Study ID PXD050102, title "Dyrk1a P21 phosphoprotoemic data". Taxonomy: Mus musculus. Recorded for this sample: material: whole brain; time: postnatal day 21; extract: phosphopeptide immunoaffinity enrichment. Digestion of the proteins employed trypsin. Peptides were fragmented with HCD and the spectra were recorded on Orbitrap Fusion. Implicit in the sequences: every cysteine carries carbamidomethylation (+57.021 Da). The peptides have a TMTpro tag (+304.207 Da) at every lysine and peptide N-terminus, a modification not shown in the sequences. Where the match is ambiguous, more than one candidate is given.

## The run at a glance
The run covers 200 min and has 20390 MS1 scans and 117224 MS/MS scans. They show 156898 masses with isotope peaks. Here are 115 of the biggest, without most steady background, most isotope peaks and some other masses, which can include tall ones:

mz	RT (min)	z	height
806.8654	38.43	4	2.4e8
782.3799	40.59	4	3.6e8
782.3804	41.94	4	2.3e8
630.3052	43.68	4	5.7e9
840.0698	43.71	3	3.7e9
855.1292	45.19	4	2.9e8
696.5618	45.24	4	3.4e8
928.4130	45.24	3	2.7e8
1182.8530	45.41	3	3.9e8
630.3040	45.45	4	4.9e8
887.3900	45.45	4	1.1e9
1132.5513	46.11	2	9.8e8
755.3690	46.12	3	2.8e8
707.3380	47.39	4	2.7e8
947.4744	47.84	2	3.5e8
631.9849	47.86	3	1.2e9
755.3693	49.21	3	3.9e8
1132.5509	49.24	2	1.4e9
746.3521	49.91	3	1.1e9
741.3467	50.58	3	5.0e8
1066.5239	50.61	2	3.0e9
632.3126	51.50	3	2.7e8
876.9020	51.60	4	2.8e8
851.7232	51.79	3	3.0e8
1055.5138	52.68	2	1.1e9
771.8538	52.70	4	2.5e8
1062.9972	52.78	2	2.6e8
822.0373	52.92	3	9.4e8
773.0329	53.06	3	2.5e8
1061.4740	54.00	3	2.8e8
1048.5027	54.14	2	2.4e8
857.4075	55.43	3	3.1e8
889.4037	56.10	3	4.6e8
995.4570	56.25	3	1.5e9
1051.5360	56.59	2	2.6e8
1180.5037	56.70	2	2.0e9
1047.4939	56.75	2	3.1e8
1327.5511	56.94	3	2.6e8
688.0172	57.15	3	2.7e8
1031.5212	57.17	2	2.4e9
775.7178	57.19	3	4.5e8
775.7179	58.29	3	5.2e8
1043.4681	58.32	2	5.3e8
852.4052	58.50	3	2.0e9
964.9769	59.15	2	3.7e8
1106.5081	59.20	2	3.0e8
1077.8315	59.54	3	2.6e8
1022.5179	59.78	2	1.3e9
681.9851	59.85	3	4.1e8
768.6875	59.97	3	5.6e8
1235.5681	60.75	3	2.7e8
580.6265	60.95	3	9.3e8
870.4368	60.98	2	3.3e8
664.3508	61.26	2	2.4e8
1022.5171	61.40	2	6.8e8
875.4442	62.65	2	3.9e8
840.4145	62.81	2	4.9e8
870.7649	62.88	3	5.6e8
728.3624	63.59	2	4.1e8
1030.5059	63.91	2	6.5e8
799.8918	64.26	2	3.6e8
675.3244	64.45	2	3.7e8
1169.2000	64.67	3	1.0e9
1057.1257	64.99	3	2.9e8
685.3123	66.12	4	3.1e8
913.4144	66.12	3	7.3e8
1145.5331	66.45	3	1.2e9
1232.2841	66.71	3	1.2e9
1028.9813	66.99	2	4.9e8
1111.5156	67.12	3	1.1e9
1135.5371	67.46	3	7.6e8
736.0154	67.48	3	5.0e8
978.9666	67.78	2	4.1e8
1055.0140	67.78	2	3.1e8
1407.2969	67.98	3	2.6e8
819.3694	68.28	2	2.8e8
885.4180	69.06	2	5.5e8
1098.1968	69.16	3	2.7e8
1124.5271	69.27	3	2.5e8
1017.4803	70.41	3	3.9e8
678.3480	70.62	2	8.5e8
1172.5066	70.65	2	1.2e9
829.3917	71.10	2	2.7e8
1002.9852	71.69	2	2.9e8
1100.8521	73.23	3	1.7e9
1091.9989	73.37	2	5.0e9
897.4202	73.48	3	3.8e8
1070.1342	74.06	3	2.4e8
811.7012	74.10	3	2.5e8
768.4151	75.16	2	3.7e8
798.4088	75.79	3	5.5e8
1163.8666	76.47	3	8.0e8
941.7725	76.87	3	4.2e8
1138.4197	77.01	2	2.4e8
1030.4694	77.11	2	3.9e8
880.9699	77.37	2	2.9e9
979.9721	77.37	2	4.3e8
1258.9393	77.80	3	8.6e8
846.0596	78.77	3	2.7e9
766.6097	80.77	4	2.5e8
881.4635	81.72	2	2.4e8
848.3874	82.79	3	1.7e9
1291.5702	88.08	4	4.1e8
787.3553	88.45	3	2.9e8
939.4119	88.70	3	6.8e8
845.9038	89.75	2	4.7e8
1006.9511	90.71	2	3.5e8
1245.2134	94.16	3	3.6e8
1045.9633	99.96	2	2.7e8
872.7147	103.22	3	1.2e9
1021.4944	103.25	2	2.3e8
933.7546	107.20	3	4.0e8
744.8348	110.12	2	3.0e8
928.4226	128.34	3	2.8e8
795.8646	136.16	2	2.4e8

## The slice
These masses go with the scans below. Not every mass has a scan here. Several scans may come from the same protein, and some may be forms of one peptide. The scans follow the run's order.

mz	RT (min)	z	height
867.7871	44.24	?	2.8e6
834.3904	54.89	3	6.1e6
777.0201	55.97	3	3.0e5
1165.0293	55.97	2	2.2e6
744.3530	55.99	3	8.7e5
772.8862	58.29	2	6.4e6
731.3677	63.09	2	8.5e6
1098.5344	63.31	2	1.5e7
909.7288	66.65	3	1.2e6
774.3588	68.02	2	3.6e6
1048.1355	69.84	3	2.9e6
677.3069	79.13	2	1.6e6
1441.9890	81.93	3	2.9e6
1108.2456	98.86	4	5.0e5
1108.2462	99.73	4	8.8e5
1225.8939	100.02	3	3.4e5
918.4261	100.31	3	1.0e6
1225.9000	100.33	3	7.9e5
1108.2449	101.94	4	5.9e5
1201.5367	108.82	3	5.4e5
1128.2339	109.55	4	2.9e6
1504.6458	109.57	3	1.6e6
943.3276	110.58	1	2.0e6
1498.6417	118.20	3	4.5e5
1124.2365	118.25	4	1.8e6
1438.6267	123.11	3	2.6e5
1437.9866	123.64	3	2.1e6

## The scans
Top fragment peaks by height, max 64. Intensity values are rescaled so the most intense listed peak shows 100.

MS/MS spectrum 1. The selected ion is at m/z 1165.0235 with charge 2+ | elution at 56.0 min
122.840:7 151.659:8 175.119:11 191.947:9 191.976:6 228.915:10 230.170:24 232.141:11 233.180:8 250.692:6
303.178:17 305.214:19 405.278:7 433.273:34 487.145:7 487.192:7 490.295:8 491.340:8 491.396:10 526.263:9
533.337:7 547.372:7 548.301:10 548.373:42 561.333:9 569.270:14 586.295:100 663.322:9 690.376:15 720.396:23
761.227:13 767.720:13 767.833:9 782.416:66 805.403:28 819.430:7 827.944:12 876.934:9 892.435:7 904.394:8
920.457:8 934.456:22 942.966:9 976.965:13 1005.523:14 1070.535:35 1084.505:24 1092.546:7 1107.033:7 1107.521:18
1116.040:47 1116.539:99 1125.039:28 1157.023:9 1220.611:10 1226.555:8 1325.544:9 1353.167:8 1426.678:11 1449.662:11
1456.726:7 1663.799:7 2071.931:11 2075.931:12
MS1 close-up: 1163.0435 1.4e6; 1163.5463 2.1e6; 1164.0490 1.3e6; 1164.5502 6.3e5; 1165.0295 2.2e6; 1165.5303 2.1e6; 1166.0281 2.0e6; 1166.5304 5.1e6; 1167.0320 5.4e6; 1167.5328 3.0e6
What each peak is:
- y1 +R, 175.119
- y2 +G, 232.141
- y3 +A, 303.178
- y6 +PGE, 586.295
- y8 +PV, 782.416
- b1 +Q, 433.273
- b2 +G, 490.295
- b3 +A, 561.333
- b4 +E, 690.376
- b5 +D, 805.403
- b6 +S, 892.435
- b7 +L, 1005.523
- b8 +S, 1092.546
- b9 +Q, 1220.611
- y6-NH3, 569.270
- y12-H3PO4, 1226.555
- y14-H3PO4, 1426.678
- b11-H3PO4, 1449.662
- a1, 405.278
- a3, 533.337
- parent-H3PO4++, 1116.040
- whole tag, 305.214
- parent-H3PO4++ M+1, 1116.539
Possible peptides:
1) QGAEDSLSQCS[Phospho]PVPGEAGR, probability 0.99

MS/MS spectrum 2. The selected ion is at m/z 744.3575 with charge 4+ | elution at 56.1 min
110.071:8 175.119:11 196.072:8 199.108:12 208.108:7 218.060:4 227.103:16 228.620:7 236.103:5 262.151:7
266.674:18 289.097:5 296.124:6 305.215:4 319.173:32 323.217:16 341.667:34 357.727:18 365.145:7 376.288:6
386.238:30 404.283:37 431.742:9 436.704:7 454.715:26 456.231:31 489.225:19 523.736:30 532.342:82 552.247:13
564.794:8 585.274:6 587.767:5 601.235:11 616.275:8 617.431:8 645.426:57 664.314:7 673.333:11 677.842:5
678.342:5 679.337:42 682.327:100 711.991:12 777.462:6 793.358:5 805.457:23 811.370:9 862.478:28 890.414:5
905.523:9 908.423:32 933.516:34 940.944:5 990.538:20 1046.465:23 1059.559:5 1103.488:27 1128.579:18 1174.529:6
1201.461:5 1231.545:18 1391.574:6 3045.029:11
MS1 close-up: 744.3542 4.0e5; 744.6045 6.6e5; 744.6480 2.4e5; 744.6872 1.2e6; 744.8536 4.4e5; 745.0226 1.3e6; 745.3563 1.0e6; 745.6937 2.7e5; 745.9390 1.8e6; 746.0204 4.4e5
What each peak is:
- y1 +R, 175.119
- y2 +S, 262.151
- y6, 678.342
- y16++, 908.423
- b3 +M[Oxidation]ET, 682.327
- b6 +NYS, 1046.465
- whole tag, 305.215
Possible peptides:
1) M[Oxidation]ETNYSIPLNGSDVVIY[Phospho]DSTISR, probability 0.50

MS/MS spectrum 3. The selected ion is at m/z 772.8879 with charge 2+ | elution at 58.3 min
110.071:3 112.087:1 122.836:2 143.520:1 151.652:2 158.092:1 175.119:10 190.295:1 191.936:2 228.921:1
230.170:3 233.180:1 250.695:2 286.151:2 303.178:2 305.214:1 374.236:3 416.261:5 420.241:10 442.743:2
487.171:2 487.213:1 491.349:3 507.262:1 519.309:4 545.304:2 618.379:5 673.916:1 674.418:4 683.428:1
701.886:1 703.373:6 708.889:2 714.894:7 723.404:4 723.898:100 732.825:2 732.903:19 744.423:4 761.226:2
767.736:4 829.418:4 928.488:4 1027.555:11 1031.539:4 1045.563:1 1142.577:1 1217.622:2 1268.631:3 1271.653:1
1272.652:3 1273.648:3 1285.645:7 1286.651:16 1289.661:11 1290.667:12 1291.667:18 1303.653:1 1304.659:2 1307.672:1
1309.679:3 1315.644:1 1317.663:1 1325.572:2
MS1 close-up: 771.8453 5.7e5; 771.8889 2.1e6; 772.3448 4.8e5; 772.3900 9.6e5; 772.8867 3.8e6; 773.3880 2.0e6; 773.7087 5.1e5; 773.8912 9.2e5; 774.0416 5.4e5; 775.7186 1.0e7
What each peak is:
- y1 +R, 175.119
- y2 +Q, 303.178
- y3 +L, 416.261
- y4 +E, 545.304
- y6 +GT, 703.373
- b1 +D, 420.241
- b2 +V, 519.309
- b3 +V, 618.379
- y1-NH3, 158.092
- y2-NH3, 286.151
- y8-H3PO4, 829.418
- y9-H3PO4, 928.488
- y10-H3PO4, 1027.555
- b5-H3PO4, 744.423
- b8-H3PO4, 1031.539
- parent-H3PO4++, 723.898
- Imm-R-NH3, 112.087
- whole tag, 305.214
Possible peptides:
1) DVVGS[Phospho]GTELQR, probability 0.99

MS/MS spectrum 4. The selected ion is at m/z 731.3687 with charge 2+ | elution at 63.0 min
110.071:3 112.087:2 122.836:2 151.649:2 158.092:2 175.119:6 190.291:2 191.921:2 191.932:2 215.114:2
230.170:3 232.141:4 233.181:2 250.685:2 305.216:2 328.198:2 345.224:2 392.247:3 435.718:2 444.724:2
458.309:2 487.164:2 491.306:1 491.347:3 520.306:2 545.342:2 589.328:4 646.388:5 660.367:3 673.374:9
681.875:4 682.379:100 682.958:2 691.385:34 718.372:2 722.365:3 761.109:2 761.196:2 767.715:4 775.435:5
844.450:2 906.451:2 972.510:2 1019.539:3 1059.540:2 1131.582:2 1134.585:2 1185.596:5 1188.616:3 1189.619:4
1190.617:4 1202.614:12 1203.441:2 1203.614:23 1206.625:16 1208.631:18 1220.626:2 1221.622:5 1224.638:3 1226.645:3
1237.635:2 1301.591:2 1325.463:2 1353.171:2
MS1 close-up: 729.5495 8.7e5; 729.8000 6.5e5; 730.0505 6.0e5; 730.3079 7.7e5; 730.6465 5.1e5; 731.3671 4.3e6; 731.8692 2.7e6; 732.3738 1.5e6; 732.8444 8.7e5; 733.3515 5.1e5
What each peak is:
- y1 +R, 175.119
- y2 +G, 232.141
- y3 +L, 345.224
- y4 +L, 458.309
- y5 +S, 545.342
- y6 +T, 646.388
- y7 +E, 775.435
- b1 +S, 392.247
- b2 +Q, 520.306
- y1-NH3, 158.092
- y2-NH3, 215.114
- y3-NH3, 328.198
- y8-H3PO4, 844.450
- y9-H3PO4, 972.510
- b3-H3PO4, 589.328
- b4-H3PO4, 718.372
- b6-H3PO4, 906.451
- b7-H3PO4, 1019.539
- parent-H3PO4++, 682.379
- parent-H2O++, 722.365
- Imm-R-NH3, 112.087
- whole tag, 305.216
Possible peptides:
1) SQS[Phospho]ETSLLGR, probability 0.99

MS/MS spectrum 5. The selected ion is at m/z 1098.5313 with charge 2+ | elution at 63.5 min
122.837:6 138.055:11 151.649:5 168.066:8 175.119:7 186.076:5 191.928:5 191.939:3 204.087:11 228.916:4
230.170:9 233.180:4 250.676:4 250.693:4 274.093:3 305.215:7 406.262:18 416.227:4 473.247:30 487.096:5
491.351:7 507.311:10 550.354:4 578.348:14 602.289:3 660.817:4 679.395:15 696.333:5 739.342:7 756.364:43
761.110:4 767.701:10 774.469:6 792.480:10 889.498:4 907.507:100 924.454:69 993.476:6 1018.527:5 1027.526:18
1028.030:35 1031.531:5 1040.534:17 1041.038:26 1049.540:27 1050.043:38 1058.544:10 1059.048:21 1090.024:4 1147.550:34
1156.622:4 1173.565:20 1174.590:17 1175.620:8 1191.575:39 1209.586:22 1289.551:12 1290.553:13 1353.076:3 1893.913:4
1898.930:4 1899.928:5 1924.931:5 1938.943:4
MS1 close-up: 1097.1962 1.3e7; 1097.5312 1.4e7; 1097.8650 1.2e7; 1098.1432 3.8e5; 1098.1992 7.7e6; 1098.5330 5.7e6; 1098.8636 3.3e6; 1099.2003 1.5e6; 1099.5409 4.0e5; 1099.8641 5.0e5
What each peak is:
- y1 +R, 175.119
- y4 +PSG, 416.227
- y5 +G, 473.247
- y6 +E, 602.289
- y8 +PG, 756.364
- y10 +PA, 924.454
- y13 +PTS[Phospho], 1289.551
- b1 +T, 406.262
- b2 +T, 507.311
- b3 +A, 578.348
- b4 +T, 679.395
- b5 +L, 792.480
- b6 +D, 907.507
- y8-NH3, 739.342
- y11-H3PO4, 993.476
- y13-H3PO4, 1191.575
- b5-H2O, 774.469
- b6-H2O, 889.498
- a3, 550.354
- parent-H3PO4++, 1049.540
- parent-NH3++, 1090.024
- whole tag, 305.215
- parent-H3PO4++ M+1, 1050.043
- y13 M+1, 1290.553
Possible peptides:
1) TTATLDPTS[Phospho]PAPGEGPSGR, probability 0.98

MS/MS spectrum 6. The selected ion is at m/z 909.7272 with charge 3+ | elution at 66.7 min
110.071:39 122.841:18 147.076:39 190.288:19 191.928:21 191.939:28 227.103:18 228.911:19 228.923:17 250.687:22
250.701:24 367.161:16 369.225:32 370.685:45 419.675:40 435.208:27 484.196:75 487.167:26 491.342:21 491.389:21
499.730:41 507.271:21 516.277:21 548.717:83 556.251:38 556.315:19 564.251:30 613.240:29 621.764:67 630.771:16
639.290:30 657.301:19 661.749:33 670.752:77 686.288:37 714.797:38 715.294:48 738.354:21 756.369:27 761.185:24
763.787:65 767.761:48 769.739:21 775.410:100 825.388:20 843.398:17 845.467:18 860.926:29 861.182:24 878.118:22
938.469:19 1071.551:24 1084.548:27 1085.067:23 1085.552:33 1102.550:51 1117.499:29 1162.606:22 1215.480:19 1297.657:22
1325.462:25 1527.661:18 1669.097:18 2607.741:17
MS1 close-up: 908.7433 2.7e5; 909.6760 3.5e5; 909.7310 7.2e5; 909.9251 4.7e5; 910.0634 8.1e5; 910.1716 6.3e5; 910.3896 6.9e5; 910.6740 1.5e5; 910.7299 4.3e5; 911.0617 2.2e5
What each peak is:
- y1 +Q, 147.076
- y10, 1102.550
- b3 +GGH, 556.315
- b5++ +S[Phospho]D, 419.675
- b6++ +E, 484.196
- b7++ +E, 548.717
- b8++ +E, 613.240
- b9++ +D, 670.752
- b11++ +EG, 763.787
- y10-H2O, 1084.548
- b5-H3PO4++, 370.685
- b6-H3PO4++, 435.208
- b7-H3PO4++, 499.730
- b8-H3PO4++, 564.251
- b9-H3PO4++, 621.764
- b9-H2O++, 661.749
- b10-H3PO4++, 686.288
- b11-H3PO4++, 714.797
- b12-H3PO4, 1527.661
- internal-PASYH, 556.251
- internal-PASYHT, 657.301
- Imm-H, 110.071
- b11-H3PO4++ M+1, 715.294
- y10-H2O M+1, 1085.552
Possible peptides:
1) GGHS[Phospho]DEEEDEGVPASYHTVSLQ, probability 0.90

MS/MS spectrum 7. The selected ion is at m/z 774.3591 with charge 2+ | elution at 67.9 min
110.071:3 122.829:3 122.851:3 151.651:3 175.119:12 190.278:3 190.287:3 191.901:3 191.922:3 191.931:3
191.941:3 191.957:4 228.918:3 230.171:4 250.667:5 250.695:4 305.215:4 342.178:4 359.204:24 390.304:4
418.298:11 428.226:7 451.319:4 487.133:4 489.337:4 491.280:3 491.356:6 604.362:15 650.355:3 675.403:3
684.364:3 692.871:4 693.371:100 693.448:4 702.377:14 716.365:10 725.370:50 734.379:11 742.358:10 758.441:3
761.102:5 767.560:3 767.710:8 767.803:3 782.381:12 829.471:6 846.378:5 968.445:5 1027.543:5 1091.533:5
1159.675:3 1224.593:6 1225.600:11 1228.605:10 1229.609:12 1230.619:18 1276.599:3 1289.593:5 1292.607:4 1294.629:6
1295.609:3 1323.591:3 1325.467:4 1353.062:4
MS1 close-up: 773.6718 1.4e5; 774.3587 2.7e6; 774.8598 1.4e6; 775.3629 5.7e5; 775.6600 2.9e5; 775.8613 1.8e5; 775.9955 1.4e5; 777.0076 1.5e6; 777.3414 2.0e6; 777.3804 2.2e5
What each peak is:
- y1 +R, 175.119
- y3 +PS, 359.204
- b1 +L, 418.298
- b2 +A, 489.337
- b3 +D, 604.362
- b4 +A, 675.403
- y3-NH3, 342.178
- y4-H3PO4, 428.226
- y8-H3PO4, 846.378
- b5-CH4SO, 758.441
- b6-CH4SO, 829.471
- b8-H3PO4, 1091.533
- a1, 390.304
- parent-H3PO4++, 725.370
- parent-CH4SO++, 742.358
- whole tag, 305.215
Possible peptides:
1) LADAM[Oxidation]AES[Phospho]PSR, probability 0.99

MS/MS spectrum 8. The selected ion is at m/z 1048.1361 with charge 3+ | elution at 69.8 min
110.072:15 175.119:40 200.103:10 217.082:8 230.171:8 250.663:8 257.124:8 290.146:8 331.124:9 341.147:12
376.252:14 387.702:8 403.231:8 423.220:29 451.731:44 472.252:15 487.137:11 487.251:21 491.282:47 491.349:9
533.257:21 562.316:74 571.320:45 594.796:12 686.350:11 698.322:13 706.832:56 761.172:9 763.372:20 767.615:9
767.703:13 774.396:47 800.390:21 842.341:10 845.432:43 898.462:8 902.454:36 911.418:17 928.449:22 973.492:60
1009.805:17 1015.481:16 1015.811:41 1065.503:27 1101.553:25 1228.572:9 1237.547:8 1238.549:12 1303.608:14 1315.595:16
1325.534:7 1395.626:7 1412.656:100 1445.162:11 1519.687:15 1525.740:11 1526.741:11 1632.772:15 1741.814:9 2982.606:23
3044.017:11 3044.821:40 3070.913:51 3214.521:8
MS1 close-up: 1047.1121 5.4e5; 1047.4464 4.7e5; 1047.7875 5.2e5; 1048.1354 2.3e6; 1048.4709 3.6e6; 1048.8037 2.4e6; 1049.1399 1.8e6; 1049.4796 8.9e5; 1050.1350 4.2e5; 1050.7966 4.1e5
What each peak is:
- y1 +R, 175.119
- y2 +D, 290.146
- y3 +L, 403.231
- b1 +A, 376.252
- b2 +D, 491.282
- b3 +A, 562.316
- b5 +PD, 774.396
- b6 +A, 845.432
- b7 +G, 902.454
- b8 +A, 973.492
- b9 +Q, 1101.553
- b11 +SD, 1303.608
- b13 +SE, 1519.687
- b14 +L, 1632.772
- b21++, 1237.547
- y4-H3PO4, 472.252
- y5-H3PO4, 571.320
- y6-H3PO4, 686.350
- y7-H3PO4, 800.390
- y8-H3PO4, 928.449
- y9-H3PO4, 1065.503
- y9-H3PO4++, 533.257
- y10-H3PO4, 1228.572
- y11-H3PO4, 1315.595
- y12-H3PO4, 1412.656
- y12-H3PO4++, 706.832
- y13-H3PO4, 1525.740
- y13-H3PO4++, 763.372
- y15-H3PO4, 1741.814
- parent-H3PO4+++, 1015.481
- internal-AQ, 200.103
- internal-SE, 217.082
- internal-GAQ, 257.124
- internal-QSD, 331.124
- internal-PDAG, 341.147
- Imm-H, 110.072
- parent-H3PO4+++ M+1, 1015.811
- y13-H3PO4 M+1, 1526.741
Possible peptides:
1) ADAPDAGAQSDSELPSYHQNDVS[Phospho]LDR, probability 0.99

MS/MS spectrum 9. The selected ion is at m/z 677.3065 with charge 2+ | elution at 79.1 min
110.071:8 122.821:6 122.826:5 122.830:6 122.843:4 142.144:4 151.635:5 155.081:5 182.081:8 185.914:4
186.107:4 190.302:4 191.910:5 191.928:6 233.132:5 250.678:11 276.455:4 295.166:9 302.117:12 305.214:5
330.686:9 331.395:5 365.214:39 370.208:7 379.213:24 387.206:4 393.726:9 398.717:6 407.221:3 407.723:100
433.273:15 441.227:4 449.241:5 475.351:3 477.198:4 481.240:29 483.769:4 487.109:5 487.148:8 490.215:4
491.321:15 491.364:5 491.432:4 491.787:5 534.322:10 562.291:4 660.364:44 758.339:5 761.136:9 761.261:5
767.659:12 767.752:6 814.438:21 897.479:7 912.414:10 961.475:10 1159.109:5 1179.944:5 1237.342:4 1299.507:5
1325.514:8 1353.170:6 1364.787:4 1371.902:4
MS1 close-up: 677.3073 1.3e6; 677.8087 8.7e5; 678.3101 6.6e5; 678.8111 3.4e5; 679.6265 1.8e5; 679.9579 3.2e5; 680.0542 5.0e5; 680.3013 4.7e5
What each peak is:
- y1 +Y, 182.081
- y2 +I, 295.166
- b1 +Q, 433.273
- b2 +T, 534.322
- b4 +GS[Phospho], 758.339
- b6 +PG, 912.414
- b4-H3PO4, 660.364
- b6-H3PO4, 814.438
- b7-H3PO4, 961.475
- internal-PGM[Oxidation], 302.117
- whole tag, 305.214
Possible peptides:
1) QTGS[Phospho]PGM[Oxidation]IY, probability 0.99

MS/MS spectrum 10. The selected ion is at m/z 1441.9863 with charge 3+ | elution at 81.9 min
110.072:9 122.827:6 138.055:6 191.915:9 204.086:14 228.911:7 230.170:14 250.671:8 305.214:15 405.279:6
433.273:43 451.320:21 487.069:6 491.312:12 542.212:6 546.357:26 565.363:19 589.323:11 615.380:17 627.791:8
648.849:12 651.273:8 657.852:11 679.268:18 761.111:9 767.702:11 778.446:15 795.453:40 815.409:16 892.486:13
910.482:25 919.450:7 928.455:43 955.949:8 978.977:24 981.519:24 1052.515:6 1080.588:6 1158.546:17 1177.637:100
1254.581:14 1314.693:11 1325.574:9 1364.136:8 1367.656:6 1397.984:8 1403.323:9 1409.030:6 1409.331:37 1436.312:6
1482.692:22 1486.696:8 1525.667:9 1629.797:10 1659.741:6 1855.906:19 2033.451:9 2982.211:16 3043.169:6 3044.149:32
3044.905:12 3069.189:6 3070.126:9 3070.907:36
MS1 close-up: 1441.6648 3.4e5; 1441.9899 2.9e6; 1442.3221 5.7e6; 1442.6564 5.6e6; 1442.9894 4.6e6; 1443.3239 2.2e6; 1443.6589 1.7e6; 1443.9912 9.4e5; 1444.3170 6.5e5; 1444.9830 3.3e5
What each peak is:
- y1 +K, 451.320
- y2 +N, 565.363
- y4 +TE, 795.453
- y5 +D, 910.482
- y6 +A, 981.519
- y7 +V, 1080.588
- y8 +P, 1177.637
- y8++, 589.323
- y9 +H, 1314.693
- y9++, 657.852
- y12 +GEE, 1629.797
- y12++, 815.409
- y14 +PE, 1855.906
- y14++, 928.455
- y15++ +T, 978.977
- y18++ +TEE, 1158.546
- y24++, 1486.696
- b1 +Q, 433.273
- b2 +I, 546.357
- y9-H2O++, 648.849
- y14-H2O++, 919.450
- y22-NH3++, 1364.136
- b3-H3PO4, 615.380
- b4-H3PO4, 778.446
- b5-H3PO4, 892.486
- b6-H3PO4, 1052.515
- b8-H3PO4, 1254.581
- b9-H3PO4, 1367.656
- b10-H3PO4, 1482.692
- a1, 405.279
- parent-H3PO4+++, 1409.331
- parent-NH3+++, 1436.312
- internal-PEGEE, 542.212
- internal-PEGEEH, 679.268
- Imm-H, 110.072
- whole tag, 305.214
Possible peptides:
1) QIS[Phospho]YNCSDLDQSNVTEETPEGEEHPVADTENK, probability 0.99

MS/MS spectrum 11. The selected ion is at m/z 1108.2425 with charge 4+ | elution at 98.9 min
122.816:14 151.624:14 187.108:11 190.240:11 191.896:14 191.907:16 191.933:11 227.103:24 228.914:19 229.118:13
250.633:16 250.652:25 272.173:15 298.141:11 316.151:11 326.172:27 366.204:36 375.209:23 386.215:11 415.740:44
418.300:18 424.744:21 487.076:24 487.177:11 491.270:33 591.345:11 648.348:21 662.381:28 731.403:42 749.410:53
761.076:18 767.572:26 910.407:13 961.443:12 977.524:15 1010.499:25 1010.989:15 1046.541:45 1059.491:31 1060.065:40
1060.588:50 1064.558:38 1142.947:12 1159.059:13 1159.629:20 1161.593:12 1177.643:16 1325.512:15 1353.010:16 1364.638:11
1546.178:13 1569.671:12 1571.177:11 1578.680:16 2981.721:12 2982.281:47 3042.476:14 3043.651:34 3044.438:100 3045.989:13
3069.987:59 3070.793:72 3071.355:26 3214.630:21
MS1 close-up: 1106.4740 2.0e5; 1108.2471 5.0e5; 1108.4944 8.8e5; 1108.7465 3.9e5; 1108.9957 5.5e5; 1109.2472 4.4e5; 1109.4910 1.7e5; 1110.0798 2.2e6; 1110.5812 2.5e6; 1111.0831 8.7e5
What each peak is:
- y2 +PR, 272.173
- y3 +N, 386.215
- y5 +YV, 648.348
- y7 +M[Oxidation]D, 910.407
- b3 +AQS, 591.345
- b4 +A, 662.381
- b5 +S, 749.410
- b7 +VE, 977.524
- b8 +S, 1064.558
- b9 +I, 1177.643
- y8-CH4SO, 961.443
- b5-H2O, 731.403
- b8-H2O, 1046.541
- b9-H2O, 1159.629
- internal-SVE-H2O, 298.141
- internal-SVE, 316.151
- internal-PEV, 326.172
Possible peptides:
1) AQSASVESIPEVLEECTS[Phospho]PADHSDSASVHDM[Oxidation]DYVNPR, probability 0.30
2) AQSASVESIPEVLEECTSPADHSDSAS[Phospho]VHDM[Oxidation]DYVNPR, probability 0.20
3) AQSASVESIPEVLEECTSPADHSDS[Phospho]ASVHDM[Oxidation]DYVNPR, probability 0.15
4) AQSASVESIPEVLEECTSPADHS[Phospho]DSASVHDM[Oxidation]DYVNPR, probability 0.15
These differ only in where the modification sits.

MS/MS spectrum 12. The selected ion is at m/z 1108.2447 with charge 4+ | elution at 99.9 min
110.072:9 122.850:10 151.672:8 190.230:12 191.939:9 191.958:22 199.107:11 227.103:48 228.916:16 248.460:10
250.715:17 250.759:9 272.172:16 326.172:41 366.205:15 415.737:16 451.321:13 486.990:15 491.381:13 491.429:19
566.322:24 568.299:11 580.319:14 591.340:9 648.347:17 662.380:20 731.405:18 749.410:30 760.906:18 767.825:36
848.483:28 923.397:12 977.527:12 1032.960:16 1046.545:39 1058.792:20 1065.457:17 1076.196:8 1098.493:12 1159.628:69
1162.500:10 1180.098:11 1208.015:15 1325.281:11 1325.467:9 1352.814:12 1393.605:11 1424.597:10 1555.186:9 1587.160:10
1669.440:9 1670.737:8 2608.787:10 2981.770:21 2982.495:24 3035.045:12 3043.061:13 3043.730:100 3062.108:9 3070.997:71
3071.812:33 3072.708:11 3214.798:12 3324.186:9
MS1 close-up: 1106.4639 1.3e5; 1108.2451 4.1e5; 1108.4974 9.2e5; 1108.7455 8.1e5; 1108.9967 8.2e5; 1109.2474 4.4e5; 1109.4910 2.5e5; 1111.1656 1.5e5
What each peak is:
- y2 +PR, 272.172
- y5 +YVN, 648.347
- y9, 1162.500
- y16++, 923.397
- y25++, 1424.597
- y28++ +PEV, 1587.160
- b3 +AQS, 591.340
- b4 +A, 662.380
- b5 +S, 749.410
- b6 +V, 848.483
- b7 +E, 977.527
- y9-CH4SO, 1098.493
- y28-CH4SO++, 1555.186
- b5-H2O, 731.405
- b8-H3PO4, 1046.545
- b9-H3PO4, 1159.628
- internal-PEV, 326.172
- internal-PEVLE, 568.299
- Imm-H, 110.072
Possible peptides:
1) AQSASVES[Phospho]IPEVLEECTSPADHSDSASVHDM[Oxidation]DYVNPR, probability 0.90

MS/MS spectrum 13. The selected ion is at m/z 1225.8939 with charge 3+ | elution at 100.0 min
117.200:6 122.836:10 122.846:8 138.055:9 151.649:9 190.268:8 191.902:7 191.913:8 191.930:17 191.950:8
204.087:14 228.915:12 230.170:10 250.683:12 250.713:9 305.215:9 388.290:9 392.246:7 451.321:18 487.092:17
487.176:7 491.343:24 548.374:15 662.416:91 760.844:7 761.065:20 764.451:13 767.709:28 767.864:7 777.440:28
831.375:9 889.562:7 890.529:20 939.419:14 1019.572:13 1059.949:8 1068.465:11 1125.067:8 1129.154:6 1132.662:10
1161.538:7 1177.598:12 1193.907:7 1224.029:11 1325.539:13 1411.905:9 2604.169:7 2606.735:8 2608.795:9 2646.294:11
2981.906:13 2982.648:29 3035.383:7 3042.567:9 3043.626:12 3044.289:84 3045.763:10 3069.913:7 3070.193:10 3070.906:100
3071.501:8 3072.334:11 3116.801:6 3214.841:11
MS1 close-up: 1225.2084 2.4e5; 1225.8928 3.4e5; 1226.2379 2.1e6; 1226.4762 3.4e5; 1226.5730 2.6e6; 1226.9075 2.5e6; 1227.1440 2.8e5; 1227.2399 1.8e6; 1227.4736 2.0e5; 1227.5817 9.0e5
What each peak is:
- y1 +K, 451.321
- y3 +PN, 662.416
- y4 +D, 777.440
- y5 +I, 890.529
- y6 +E, 1019.572
- y7 +I, 1132.662
- b15++, 1059.949
- b7-H3PO4, 1161.538
- b11-H3PO4++, 831.375
- whole tag, 305.215
Possible peptides:
1) EREES[Phospho]EDELEETNGSNPVDIEIDPNK, probability 0.70
2) EREESEDELEETNGS[Phospho]NPVDIEIDPNK, probability 0.10
3) EREESEDELEET[Phospho]NGSNPVDIEIDPNK, probability 0.05
These differ only in where the modification sits.

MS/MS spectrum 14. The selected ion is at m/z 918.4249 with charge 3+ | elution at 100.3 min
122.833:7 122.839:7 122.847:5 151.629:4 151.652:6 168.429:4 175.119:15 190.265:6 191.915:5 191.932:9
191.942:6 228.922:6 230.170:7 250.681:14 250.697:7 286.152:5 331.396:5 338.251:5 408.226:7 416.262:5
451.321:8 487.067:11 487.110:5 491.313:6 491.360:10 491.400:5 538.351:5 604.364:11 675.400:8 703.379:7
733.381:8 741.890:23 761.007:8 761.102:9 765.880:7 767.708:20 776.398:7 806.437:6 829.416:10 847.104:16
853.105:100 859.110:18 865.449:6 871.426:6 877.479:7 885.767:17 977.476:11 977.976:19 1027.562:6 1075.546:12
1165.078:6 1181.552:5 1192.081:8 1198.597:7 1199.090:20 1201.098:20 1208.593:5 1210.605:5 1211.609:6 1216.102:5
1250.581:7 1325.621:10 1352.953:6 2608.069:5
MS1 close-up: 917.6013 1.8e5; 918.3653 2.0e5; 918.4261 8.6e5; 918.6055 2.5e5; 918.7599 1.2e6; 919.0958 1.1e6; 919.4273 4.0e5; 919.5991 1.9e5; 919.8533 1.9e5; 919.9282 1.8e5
Relative to scan 3, this peptide measures about 1208.49 Da heavier. The peaks in common include that scan's y1, y3 and y6.
What each peak is:
- y1 +R, 175.119
- y3 +LQ, 416.262
- y6 +GTE, 703.379
- b3 +LAD, 604.364
- b4 +A, 675.400
- b5 +M, 806.437
- b6 +A, 877.479
- y2-NH3, 286.152
- y8-H3PO4, 829.416
- y10-H3PO4, 1027.562
- y14-H3PO4++, 741.890
- b8-H3PO4, 1075.546
- b12-H3PO4++, 765.880
- parent-H3PO4+++, 885.767
Possible peptides:
1) LADAMAES[Phospho]PSRDVVGS[Phospho]GTELQR, probability 0.85

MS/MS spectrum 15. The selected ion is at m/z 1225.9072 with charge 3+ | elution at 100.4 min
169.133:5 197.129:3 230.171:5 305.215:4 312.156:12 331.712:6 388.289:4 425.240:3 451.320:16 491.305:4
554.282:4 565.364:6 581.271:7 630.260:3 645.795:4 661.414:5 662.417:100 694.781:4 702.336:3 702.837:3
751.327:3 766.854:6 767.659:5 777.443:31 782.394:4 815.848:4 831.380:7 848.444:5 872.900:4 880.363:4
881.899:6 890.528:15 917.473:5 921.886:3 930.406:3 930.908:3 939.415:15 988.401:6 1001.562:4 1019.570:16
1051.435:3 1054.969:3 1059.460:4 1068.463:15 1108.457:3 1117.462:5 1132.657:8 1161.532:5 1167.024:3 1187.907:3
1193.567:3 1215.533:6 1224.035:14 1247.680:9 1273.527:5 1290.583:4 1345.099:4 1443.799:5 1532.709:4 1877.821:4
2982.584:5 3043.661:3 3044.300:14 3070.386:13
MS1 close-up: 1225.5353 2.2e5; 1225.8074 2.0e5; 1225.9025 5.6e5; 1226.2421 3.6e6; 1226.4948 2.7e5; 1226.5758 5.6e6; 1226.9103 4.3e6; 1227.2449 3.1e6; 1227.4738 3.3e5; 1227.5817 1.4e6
What each peak is:
- y1 +K, 451.320
- y2 +N, 565.364
- y3 +P, 662.417
- y3++, 331.712
- y4 +D, 777.443
- y5 +I, 890.528
- y6 +E, 1019.570
- y7 +I, 1132.657
- y8 +D, 1247.680
- y10 +PV, 1443.799
- b4, 848.444
- b7++ +S[Phospho]ED, 630.260
- b8++ +E, 694.781
- b9++ +L, 751.327
- b10++ +E, 815.848
- b11++ +E, 880.363
- y6-H2O, 1001.562
- b5-H3PO4, 917.473
- b7-H3PO4, 1161.532
- b7-H3PO4++, 581.271
- b8-H3PO4, 1290.583
- b8-H3PO4++, 645.795
- b9-H3PO4++, 702.336
- b10-H3PO4, 1532.709
- b10-H3PO4++, 766.854
- b11-H3PO4++, 831.380
- b12-H3PO4++, 881.899
- b12-H2O++, 921.886
- b15-NH3++, 1051.435
- internal-PV-CO, 169.133
- internal-PV, 197.129
- internal-PVD, 312.156
- internal-PVDI, 425.240
- internal-PVDIE, 554.282
- whole tag, 305.215
- b9-H3PO4++ M+1, 702.837
Possible peptides:
1) EREES[Phospho]EDELEETNGSNPVDIEIDPNK, probability 0.99

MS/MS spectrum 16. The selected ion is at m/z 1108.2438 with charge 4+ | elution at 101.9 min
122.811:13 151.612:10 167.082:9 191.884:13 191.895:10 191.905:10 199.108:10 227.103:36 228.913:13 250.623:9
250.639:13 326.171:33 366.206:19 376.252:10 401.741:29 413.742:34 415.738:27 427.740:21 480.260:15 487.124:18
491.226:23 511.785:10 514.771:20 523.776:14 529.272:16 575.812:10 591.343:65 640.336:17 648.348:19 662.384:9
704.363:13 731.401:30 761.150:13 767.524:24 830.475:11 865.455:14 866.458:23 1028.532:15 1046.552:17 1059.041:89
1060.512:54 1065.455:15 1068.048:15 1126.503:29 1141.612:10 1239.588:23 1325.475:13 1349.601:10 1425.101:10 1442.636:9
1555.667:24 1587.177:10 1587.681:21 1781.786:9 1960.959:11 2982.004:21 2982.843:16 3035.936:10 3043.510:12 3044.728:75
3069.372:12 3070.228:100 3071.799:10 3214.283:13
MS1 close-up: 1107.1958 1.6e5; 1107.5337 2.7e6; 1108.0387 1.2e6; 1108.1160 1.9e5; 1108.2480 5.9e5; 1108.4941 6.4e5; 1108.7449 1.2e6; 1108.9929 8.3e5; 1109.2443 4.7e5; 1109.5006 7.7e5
The same precursor as scan 12, but 2 min later. A modification may sit on another residue here, which would move the fragments between the two sites. Recurring here: that scan's b3, b4, y5 and y28++.
What each peak is:
- y5, 648.348
- y28++, 1587.177
- b1 +A, 376.252
- b3 +QS, 591.343
- b4 +A, 662.384
- y16-CH4SO, 1781.786
- b5-H3PO4, 731.401
- b6-H3PO4, 830.475
- b8-H3PO4, 1046.552
- b8-H2O, 1126.503
- b9-H2O, 1239.588
- y28++ M+1, 1587.681
Possible peptides:
1) AQSAS[Phospho]VESIPEVLEECTSPADHSDSASVHDM[Oxidation]DYVNPR, probability 0.60

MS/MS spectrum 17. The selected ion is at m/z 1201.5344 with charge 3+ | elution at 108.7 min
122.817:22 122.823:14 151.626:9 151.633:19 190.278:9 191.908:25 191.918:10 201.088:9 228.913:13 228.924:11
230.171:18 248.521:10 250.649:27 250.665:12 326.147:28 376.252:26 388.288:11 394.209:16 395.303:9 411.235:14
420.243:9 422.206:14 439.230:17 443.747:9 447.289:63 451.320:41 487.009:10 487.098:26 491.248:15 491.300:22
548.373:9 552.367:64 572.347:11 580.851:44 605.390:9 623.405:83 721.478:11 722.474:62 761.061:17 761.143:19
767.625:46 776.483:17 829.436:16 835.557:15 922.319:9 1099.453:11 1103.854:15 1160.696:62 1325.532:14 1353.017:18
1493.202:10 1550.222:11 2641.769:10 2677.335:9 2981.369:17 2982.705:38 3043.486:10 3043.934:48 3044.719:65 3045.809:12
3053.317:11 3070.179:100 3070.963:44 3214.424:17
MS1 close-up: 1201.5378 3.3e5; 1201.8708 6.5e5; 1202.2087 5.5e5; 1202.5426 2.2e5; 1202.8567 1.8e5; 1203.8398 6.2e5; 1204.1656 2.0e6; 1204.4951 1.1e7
What each peak is:
- y1 +K, 451.320
- y2 +T, 552.367
- y3 +A, 623.405
- y4 +V, 722.474
- y5 +I, 835.557
- y9, 1160.696
- y9++, 580.851
- b1 +A, 376.252
- b2 +A, 447.289
- b8, 1099.453
- y3-H2O, 605.390
- b6-H3PO4, 829.436
- internal-PGGN, 326.147
- internal-PGGNI, 439.230
Possible peptides:
1) AAPSS[Phospho]EGDS[Phospho]CDGVEATDAEEPGGNIVATK, probability 0.45
2) AAPS[Phospho]SEGDS[Phospho]CDGVEATDAEEPGGNIVATK, probability 0.30
3) AAPSS[Phospho]EGDSCDGVEAT[Phospho]DAEEPGGNIVATK, probability 0.10
4) AAPS[Phospho]SEGDSCDGVEAT[Phospho]DAEEPGGNIVATK, probability 0.05
These differ only in where the modification sits.

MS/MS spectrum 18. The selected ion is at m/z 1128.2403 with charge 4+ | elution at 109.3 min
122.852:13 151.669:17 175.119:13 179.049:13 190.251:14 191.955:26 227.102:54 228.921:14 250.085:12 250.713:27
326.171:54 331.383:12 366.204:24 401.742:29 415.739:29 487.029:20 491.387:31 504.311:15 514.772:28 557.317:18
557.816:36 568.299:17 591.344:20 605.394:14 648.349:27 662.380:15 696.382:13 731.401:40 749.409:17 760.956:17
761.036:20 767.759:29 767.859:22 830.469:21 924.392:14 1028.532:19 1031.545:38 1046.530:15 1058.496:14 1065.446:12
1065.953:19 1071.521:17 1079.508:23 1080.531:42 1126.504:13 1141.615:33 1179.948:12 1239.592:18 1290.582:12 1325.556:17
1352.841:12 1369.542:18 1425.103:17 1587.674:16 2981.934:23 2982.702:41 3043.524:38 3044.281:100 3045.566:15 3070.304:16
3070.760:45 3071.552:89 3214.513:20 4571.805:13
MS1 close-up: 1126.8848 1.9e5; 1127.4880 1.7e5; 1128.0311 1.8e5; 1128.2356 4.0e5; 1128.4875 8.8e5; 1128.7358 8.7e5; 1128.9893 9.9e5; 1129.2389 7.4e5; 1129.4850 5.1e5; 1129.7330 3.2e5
What each peak is:
- y1 +R, 175.119
- y5, 648.349
- b2 +AQ, 504.311
- b3 +S, 591.344
- b4 +A, 662.380
- b5-H3PO4, 731.401
- b6-H3PO4, 830.469
- b8-H3PO4, 1126.504
- b9-H3PO4, 1239.592
Possible peptides:
1) AQSAS[Phospho]VES[Phospho]IPEVLEECTSPADHSDSASVHDM[Oxidation]DYVNPR, probability 0.25
2) AQSAS[Phospho]VESIPEVLEECTS[Phospho]PADHSDSASVHDM[Oxidation]DYVNPR, probability 0.20
3) AQSAS[Phospho]VESIPEVLEECTSPADHSDSAS[Phospho]VHDM[Oxidation]DYVNPR, probability 0.15
4) AQSAS[Phospho]VESIPEVLEECTSPADHSDS[Phospho]ASVHDM[Oxidation]DYVNPR, probability 0.10
These differ only in where the modification sits.

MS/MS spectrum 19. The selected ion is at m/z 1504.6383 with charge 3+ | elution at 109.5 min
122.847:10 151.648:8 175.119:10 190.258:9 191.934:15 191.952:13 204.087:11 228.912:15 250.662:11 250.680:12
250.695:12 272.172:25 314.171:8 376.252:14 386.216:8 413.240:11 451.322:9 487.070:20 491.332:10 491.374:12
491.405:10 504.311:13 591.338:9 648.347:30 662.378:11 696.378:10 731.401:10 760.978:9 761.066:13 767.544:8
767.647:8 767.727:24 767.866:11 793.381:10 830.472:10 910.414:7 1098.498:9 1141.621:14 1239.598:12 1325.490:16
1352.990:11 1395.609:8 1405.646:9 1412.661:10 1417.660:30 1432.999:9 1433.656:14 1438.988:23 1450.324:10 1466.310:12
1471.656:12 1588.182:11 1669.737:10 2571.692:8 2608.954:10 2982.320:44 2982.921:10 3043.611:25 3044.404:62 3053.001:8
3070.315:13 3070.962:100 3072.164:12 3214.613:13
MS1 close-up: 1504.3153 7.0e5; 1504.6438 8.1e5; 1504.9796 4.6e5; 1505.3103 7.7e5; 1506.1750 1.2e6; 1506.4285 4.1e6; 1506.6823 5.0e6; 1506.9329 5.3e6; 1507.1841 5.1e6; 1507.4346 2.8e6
What each peak is:
- y1 +R, 175.119
- y2 +P, 272.172
- y3 +N, 386.216
- y5 +YV, 648.347
- y7 +M[Oxidation]D, 910.414
- b1 +A, 376.252
- b2 +Q, 504.311
- b3 +S, 591.338
- b4 +A, 662.378
- y9-CH4SO, 1098.498
- b5-H3PO4, 731.401
- b6-H3PO4, 830.472
- b9-H3PO4, 1239.598
Possible peptides:
1) AQSAS[Phospho]VES[Phospho]IPEVLEECTSPADHSDSASVHDM[Oxidation]DYVNPR selected as M+2, probability 0.30
2) AQSAS[Phospho]VESIPEVLEECTS[Phospho]PADHSDSASVHDM[Oxidation]DYVNPR selected as M+2, probability 0.15
3) AQSAS[Phospho]VESIPEVLEECTSPADHSDS[Phospho]ASVHDM[Oxidation]DYVNPR selected as M+2, probability 0.15
4) AQSAS[Phospho]VESIPEVLEECTSPADHSDSAS[Phospho]VHDM[Oxidation]DYVNPR selected as M+2, probability 0.15
These differ only in where the modification sits.

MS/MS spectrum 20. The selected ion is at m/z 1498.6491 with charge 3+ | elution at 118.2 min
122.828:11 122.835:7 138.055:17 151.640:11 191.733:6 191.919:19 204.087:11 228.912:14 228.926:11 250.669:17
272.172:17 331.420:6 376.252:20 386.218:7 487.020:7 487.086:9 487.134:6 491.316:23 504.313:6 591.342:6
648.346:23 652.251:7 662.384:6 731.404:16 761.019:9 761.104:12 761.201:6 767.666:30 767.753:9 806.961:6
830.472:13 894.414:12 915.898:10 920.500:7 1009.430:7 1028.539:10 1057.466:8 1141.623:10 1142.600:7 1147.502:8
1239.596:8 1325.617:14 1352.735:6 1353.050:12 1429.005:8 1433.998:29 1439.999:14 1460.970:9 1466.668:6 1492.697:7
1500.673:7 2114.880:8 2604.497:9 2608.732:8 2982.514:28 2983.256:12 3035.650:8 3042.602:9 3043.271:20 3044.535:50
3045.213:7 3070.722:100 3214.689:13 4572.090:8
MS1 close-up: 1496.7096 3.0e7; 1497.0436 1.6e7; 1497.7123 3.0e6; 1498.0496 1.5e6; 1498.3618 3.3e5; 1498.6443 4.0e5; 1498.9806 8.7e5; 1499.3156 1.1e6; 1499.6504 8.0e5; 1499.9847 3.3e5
What each peak is:
- y2 +PR, 272.172
- y3 +N, 386.218
- y5 +YV, 648.346
- y7 +MD, 894.414
- y8 +D, 1009.430
- b1 +A, 376.252
- b2 +Q, 504.313
- b3 +S, 591.342
- b4 +A, 662.384
- y27-NH3, 3043.271
- b5-H3PO4, 731.404
- b6-H3PO4, 830.472
- b9-H3PO4, 1239.596
Possible peptides:
1) AQSAS[Phospho]VES[Phospho]IPEVLEECTSPADHSDSASVHDMDYVNPR, probability 0.25
2) AQSAS[Phospho]VESIPEVLEECTSPADHSDSAS[Phospho]VHDMDYVNPR, probability 0.20
3) AQSAS[Phospho]VESIPEVLEECTS[Phospho]PADHSDSASVHDMDYVNPR, probability 0.15
4) AQSAS[Phospho]VESIPEVLEECTSPADHSDS[Phospho]ASVHDMDYVNPR, probability 0.15
These differ only in where the modification sits.

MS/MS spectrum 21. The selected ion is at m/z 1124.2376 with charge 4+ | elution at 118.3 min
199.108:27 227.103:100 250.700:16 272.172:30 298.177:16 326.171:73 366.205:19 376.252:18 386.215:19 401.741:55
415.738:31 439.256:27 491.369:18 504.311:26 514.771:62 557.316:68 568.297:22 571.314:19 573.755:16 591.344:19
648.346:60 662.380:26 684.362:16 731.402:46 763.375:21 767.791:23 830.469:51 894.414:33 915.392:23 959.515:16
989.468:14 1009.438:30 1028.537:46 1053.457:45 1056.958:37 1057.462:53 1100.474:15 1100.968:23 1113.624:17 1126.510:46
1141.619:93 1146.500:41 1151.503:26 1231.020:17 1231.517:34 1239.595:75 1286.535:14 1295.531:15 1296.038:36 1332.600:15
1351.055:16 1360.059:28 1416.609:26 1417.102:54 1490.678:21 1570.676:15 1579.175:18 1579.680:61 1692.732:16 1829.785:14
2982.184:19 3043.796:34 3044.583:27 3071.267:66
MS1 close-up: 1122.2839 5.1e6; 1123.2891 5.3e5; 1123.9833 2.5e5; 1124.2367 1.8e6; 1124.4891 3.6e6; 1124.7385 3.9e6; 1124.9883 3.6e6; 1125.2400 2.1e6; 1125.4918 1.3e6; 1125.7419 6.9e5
Compared with scan 12, this peptide measures about 63.97 Da heavier. Shared peaks include that scan's b3, b4, y2 and y5.
What each peak is:
- y2 +PR, 272.172
- y3 +N, 386.215
- y5 +YV, 648.346
- y6 +D, 763.375
- y7 +M, 894.414
- y8 +D, 1009.438
- y9 +H, 1146.500
- y9++, 573.755
- y11 +SV, 1332.600
- y13 +SA, 1490.678
- y15 +SD, 1692.732
- y16 +H, 1829.785
- y16++, 915.392
- y19++ +PAD, 1056.958
- y20++ +S, 1100.474
- y22++ +CT, 1231.020
- y23++ +E, 1295.531
- y24++ +E, 1360.059
- y25++ +L, 1416.609
- y28++ +PEV, 1579.175
- b1 +A, 376.252
- b2 +Q, 504.311
- b3 +S, 591.344
- b4 +A, 662.380
- y23-H2O++, 1286.535
- y24-H2O++, 1351.055
- y28-NH3++, 1570.676
- b5-H3PO4, 731.402
- b6-H3PO4, 830.469
- b7-H3PO4, 959.515
- b8-H3PO4, 1126.510
- b9-H3PO4, 1239.595
- internal-PE-CO, 199.108
- internal-PE, 227.103
- internal-PEV, 326.171
- internal-IPEV, 439.256
- internal-PEVLE, 568.297
- y19++ M+1, 1057.462
- y20++ M+1, 1100.968
- y22++ M+1, 1231.517
- y23++ M+1, 1296.038
- y25++ M+1, 1417.102
- y28++ M+1, 1579.680
Possible peptides:
1) AQSAS[Phospho]VES[Phospho]IPEVLEECTSPADHSDSASVHDMDYVNPR, probability 0.99

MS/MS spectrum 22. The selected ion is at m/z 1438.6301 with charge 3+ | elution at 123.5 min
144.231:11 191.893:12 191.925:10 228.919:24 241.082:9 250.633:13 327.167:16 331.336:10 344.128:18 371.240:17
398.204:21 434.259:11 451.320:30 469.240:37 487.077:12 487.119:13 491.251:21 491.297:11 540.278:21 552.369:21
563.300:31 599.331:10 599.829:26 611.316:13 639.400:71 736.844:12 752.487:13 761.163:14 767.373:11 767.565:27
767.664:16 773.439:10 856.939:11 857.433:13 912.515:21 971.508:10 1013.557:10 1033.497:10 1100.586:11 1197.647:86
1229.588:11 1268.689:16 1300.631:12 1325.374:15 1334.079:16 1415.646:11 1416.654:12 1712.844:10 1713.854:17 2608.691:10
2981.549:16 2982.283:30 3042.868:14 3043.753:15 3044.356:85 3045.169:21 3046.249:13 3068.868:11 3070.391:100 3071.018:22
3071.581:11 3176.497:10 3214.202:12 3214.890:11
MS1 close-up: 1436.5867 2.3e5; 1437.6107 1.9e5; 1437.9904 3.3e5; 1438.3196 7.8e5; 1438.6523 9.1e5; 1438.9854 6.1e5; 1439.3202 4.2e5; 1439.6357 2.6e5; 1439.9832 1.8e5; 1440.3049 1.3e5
What each peak is:
- y1 +K, 451.320
- y2 +T, 552.369
- y3 +S, 639.400
- y4 +L, 752.487
- y5 +C, 912.515
- y6 +T, 1013.557
- y7 +S, 1100.586
- y8 +P, 1197.647
- y8++, 599.331
- y9 +A, 1268.689
- y13, 1712.844
- y13++, 856.939
- b1 +E, 434.259
- b2 +E, 563.300
- b4 +PL, 773.439
- b6-H3PO4, 971.508
- b8-H3PO4, 1229.588
- b9-H3PO4, 1300.631
- b10-H3PO4, 1415.646
- internal-PMD, 344.128
- y8++ M+1, 599.829
- y13++ M+1, 857.433
- b10-H3PO4 M+1, 1416.654
- y13 M+1, 1713.854
Possible peptides:
1) EEPLS[Phospho]EEEADGAELEAEEEEPMDTAPSTCLSTK selected as M+2, probability 0.99

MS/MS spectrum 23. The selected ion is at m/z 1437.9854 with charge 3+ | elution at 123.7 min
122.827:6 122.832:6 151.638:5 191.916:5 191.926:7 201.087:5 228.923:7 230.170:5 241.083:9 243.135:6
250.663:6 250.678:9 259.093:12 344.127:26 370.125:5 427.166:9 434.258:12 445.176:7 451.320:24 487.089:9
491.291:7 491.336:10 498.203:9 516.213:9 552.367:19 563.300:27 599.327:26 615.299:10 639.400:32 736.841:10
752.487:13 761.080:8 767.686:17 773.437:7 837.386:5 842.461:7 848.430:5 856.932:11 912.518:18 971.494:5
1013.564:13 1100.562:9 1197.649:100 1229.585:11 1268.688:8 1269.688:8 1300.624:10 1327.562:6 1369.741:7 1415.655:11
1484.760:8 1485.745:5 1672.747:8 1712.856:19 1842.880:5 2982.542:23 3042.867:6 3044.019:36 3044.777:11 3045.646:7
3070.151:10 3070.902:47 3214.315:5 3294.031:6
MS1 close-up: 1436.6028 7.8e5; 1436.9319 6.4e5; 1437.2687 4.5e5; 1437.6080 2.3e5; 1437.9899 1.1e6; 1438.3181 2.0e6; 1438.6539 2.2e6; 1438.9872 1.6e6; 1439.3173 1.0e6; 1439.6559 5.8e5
What each peak is:
- y1 +K, 451.320
- y2 +T, 552.367
- y3 +S, 639.400
- y4 +L, 752.487
- y5 +C, 912.518
- y6 +T, 1013.564
- y8 +PS, 1197.649
- y8++, 599.327
- y9 +A, 1268.688
- y10 +T, 1369.741
- y11 +D, 1484.760
- y13 +PM, 1712.856
- y13++, 856.932
- b1 +E, 434.258
- b2 +E, 563.300
- b4 +PL, 773.437
- b8, 1327.562
- b5-H3PO4, 842.461
- b6-H3PO4, 971.494
- b8-H3PO4, 1229.585
- b9-H3PO4, 1300.624
- b10-H3PO4, 1415.655
- b13-H3PO4, 1672.747
- internal-EA, 201.087
- internal-EE-H2O, 241.083
- internal-EL, 243.135
- internal-EE, 259.093
- internal-PMD, 344.127
- internal-PMDT, 445.176
- internal-PMDTA, 516.213
- y9 M+1, 1269.688
Possible peptides:
1) EEPLS[Phospho]EEEADGAELEAEEEEPMDTAPSTCLSTK, probability 0.99

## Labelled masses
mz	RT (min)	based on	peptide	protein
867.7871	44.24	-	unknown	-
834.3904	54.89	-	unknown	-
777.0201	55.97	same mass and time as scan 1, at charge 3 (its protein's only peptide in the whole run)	QGAEDSLSQCS[Phospho]PVPGEAGR	Fbh1 (rests on one peptide)
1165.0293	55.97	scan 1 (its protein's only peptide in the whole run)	QGAEDSLSQCS[Phospho]PVPGEAGR	Fbh1 (rests on one peptide)
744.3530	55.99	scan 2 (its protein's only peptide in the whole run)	M[Oxidation]ETNYSIPLNGSDVVIY[Phospho]DSTISR (uncertain)	Fpr-s1, if the peptide is right (rests on one peptide)
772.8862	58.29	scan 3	DVVGS[Phospho]GTELQR	Bcas3
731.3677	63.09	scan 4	SQS[Phospho]ETSLLGR	Dact3
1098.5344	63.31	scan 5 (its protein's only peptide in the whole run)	TTATLDPTS[Phospho]PAPGEGPSGR	Tfpt (rests on one peptide)
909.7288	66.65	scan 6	GGHS[Phospho]DEEEDEGVPASYHTVSLQ	Gbf1
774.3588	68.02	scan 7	LADAM[Oxidation]AES[Phospho]PSR	Bcas3
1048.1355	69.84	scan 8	ADAPDAGAQSDSELPSYHQNDVS[Phospho]LDR	Gbf1
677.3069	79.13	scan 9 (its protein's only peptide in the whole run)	QTGS[Phospho]PGM[Oxidation]IY	Kcnab2 (rests on one peptide)
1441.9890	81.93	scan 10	QIS[Phospho]YNCSDLDQSNVTEETPEGEEHPVADTENK	Serbp1
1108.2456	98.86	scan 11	AQSASVESIPEVLEECTS[Phospho]PADHSDSASVHDM[Oxidation]DYVNPR (site uncertain)	Gbf1
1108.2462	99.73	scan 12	AQSASVES[Phospho]IPEVLEECTSPADHSDSASVHDM[Oxidation]DYVNPR	Gbf1
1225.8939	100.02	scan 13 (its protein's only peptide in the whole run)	EREES[Phospho]EDELEETNGSNPVDIEIDPNK (site uncertain)	Rcor1 (rests on one peptide)
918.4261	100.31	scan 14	LADAMAES[Phospho]PSRDVVGS[Phospho]GTELQR	Bcas3
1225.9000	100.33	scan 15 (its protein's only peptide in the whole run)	EREES[Phospho]EDELEETNGSNPVDIEIDPNK	Rcor1 (rests on one peptide)
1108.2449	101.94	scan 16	AQSAS[Phospho]VESIPEVLEECTSPADHSDSASVHDM[Oxidation]DYVNPR (uncertain)	Gbf1, if the peptide is right
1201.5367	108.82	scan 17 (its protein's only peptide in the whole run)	AAPSS[Phospho]EGDS[Phospho]CDGVEATDAEEPGGNIVATK (site uncertain)	Cux1 (rests on one peptide)
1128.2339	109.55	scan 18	AQSAS[Phospho]VES[Phospho]IPEVLEECTSPADHSDSASVHDM[Oxidation]DYVNPR (only a guess)	Gbf1, if the peptide is right
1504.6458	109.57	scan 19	AQSAS[Phospho]VES[Phospho]IPEVLEECTSPADHSDSASVHDM[Oxidation]DYVNPR selected as M+2 (only a guess)	Gbf1, if the peptide is right
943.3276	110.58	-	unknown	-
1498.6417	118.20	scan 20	AQSAS[Phospho]VES[Phospho]IPEVLEECTSPADHSDSASVHDMDYVNPR (only a guess)	Gbf1, if the peptide is right
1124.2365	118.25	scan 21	AQSAS[Phospho]VES[Phospho]IPEVLEECTSPADHSDSASVHDMDYVNPR	Gbf1
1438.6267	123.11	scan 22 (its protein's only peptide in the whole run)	EEPLS[Phospho]EEEADGAELEAEEEEPMDTAPSTCLSTK selected as M+2	Polr3e (rests on one peptide)
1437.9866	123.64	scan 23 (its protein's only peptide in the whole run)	EEPLS[Phospho]EEEADGAELEAEEEEPMDTAPSTCLSTK	Polr3e (rests on one peptide)

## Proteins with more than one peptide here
- Scans 3, 7 and 14: 3 peptides of BCAS3 microtubule associated cell migration factor (Bcas3, Q8CCN5). These scans cover residues 862-883 of its 928 residues.
- Scans 6, 8, 11, 12 and 21: 3 peptides of Golgi-specific brefeldin A-resistance guanine nucleotide exchange factor 1 (Gbf1, Q6DFZ1). These scans cover residues 345-381, 1289-1314 and 1474-1495 of its 1861 residues. Scans 16, 18, 19 and 20 may belong here too.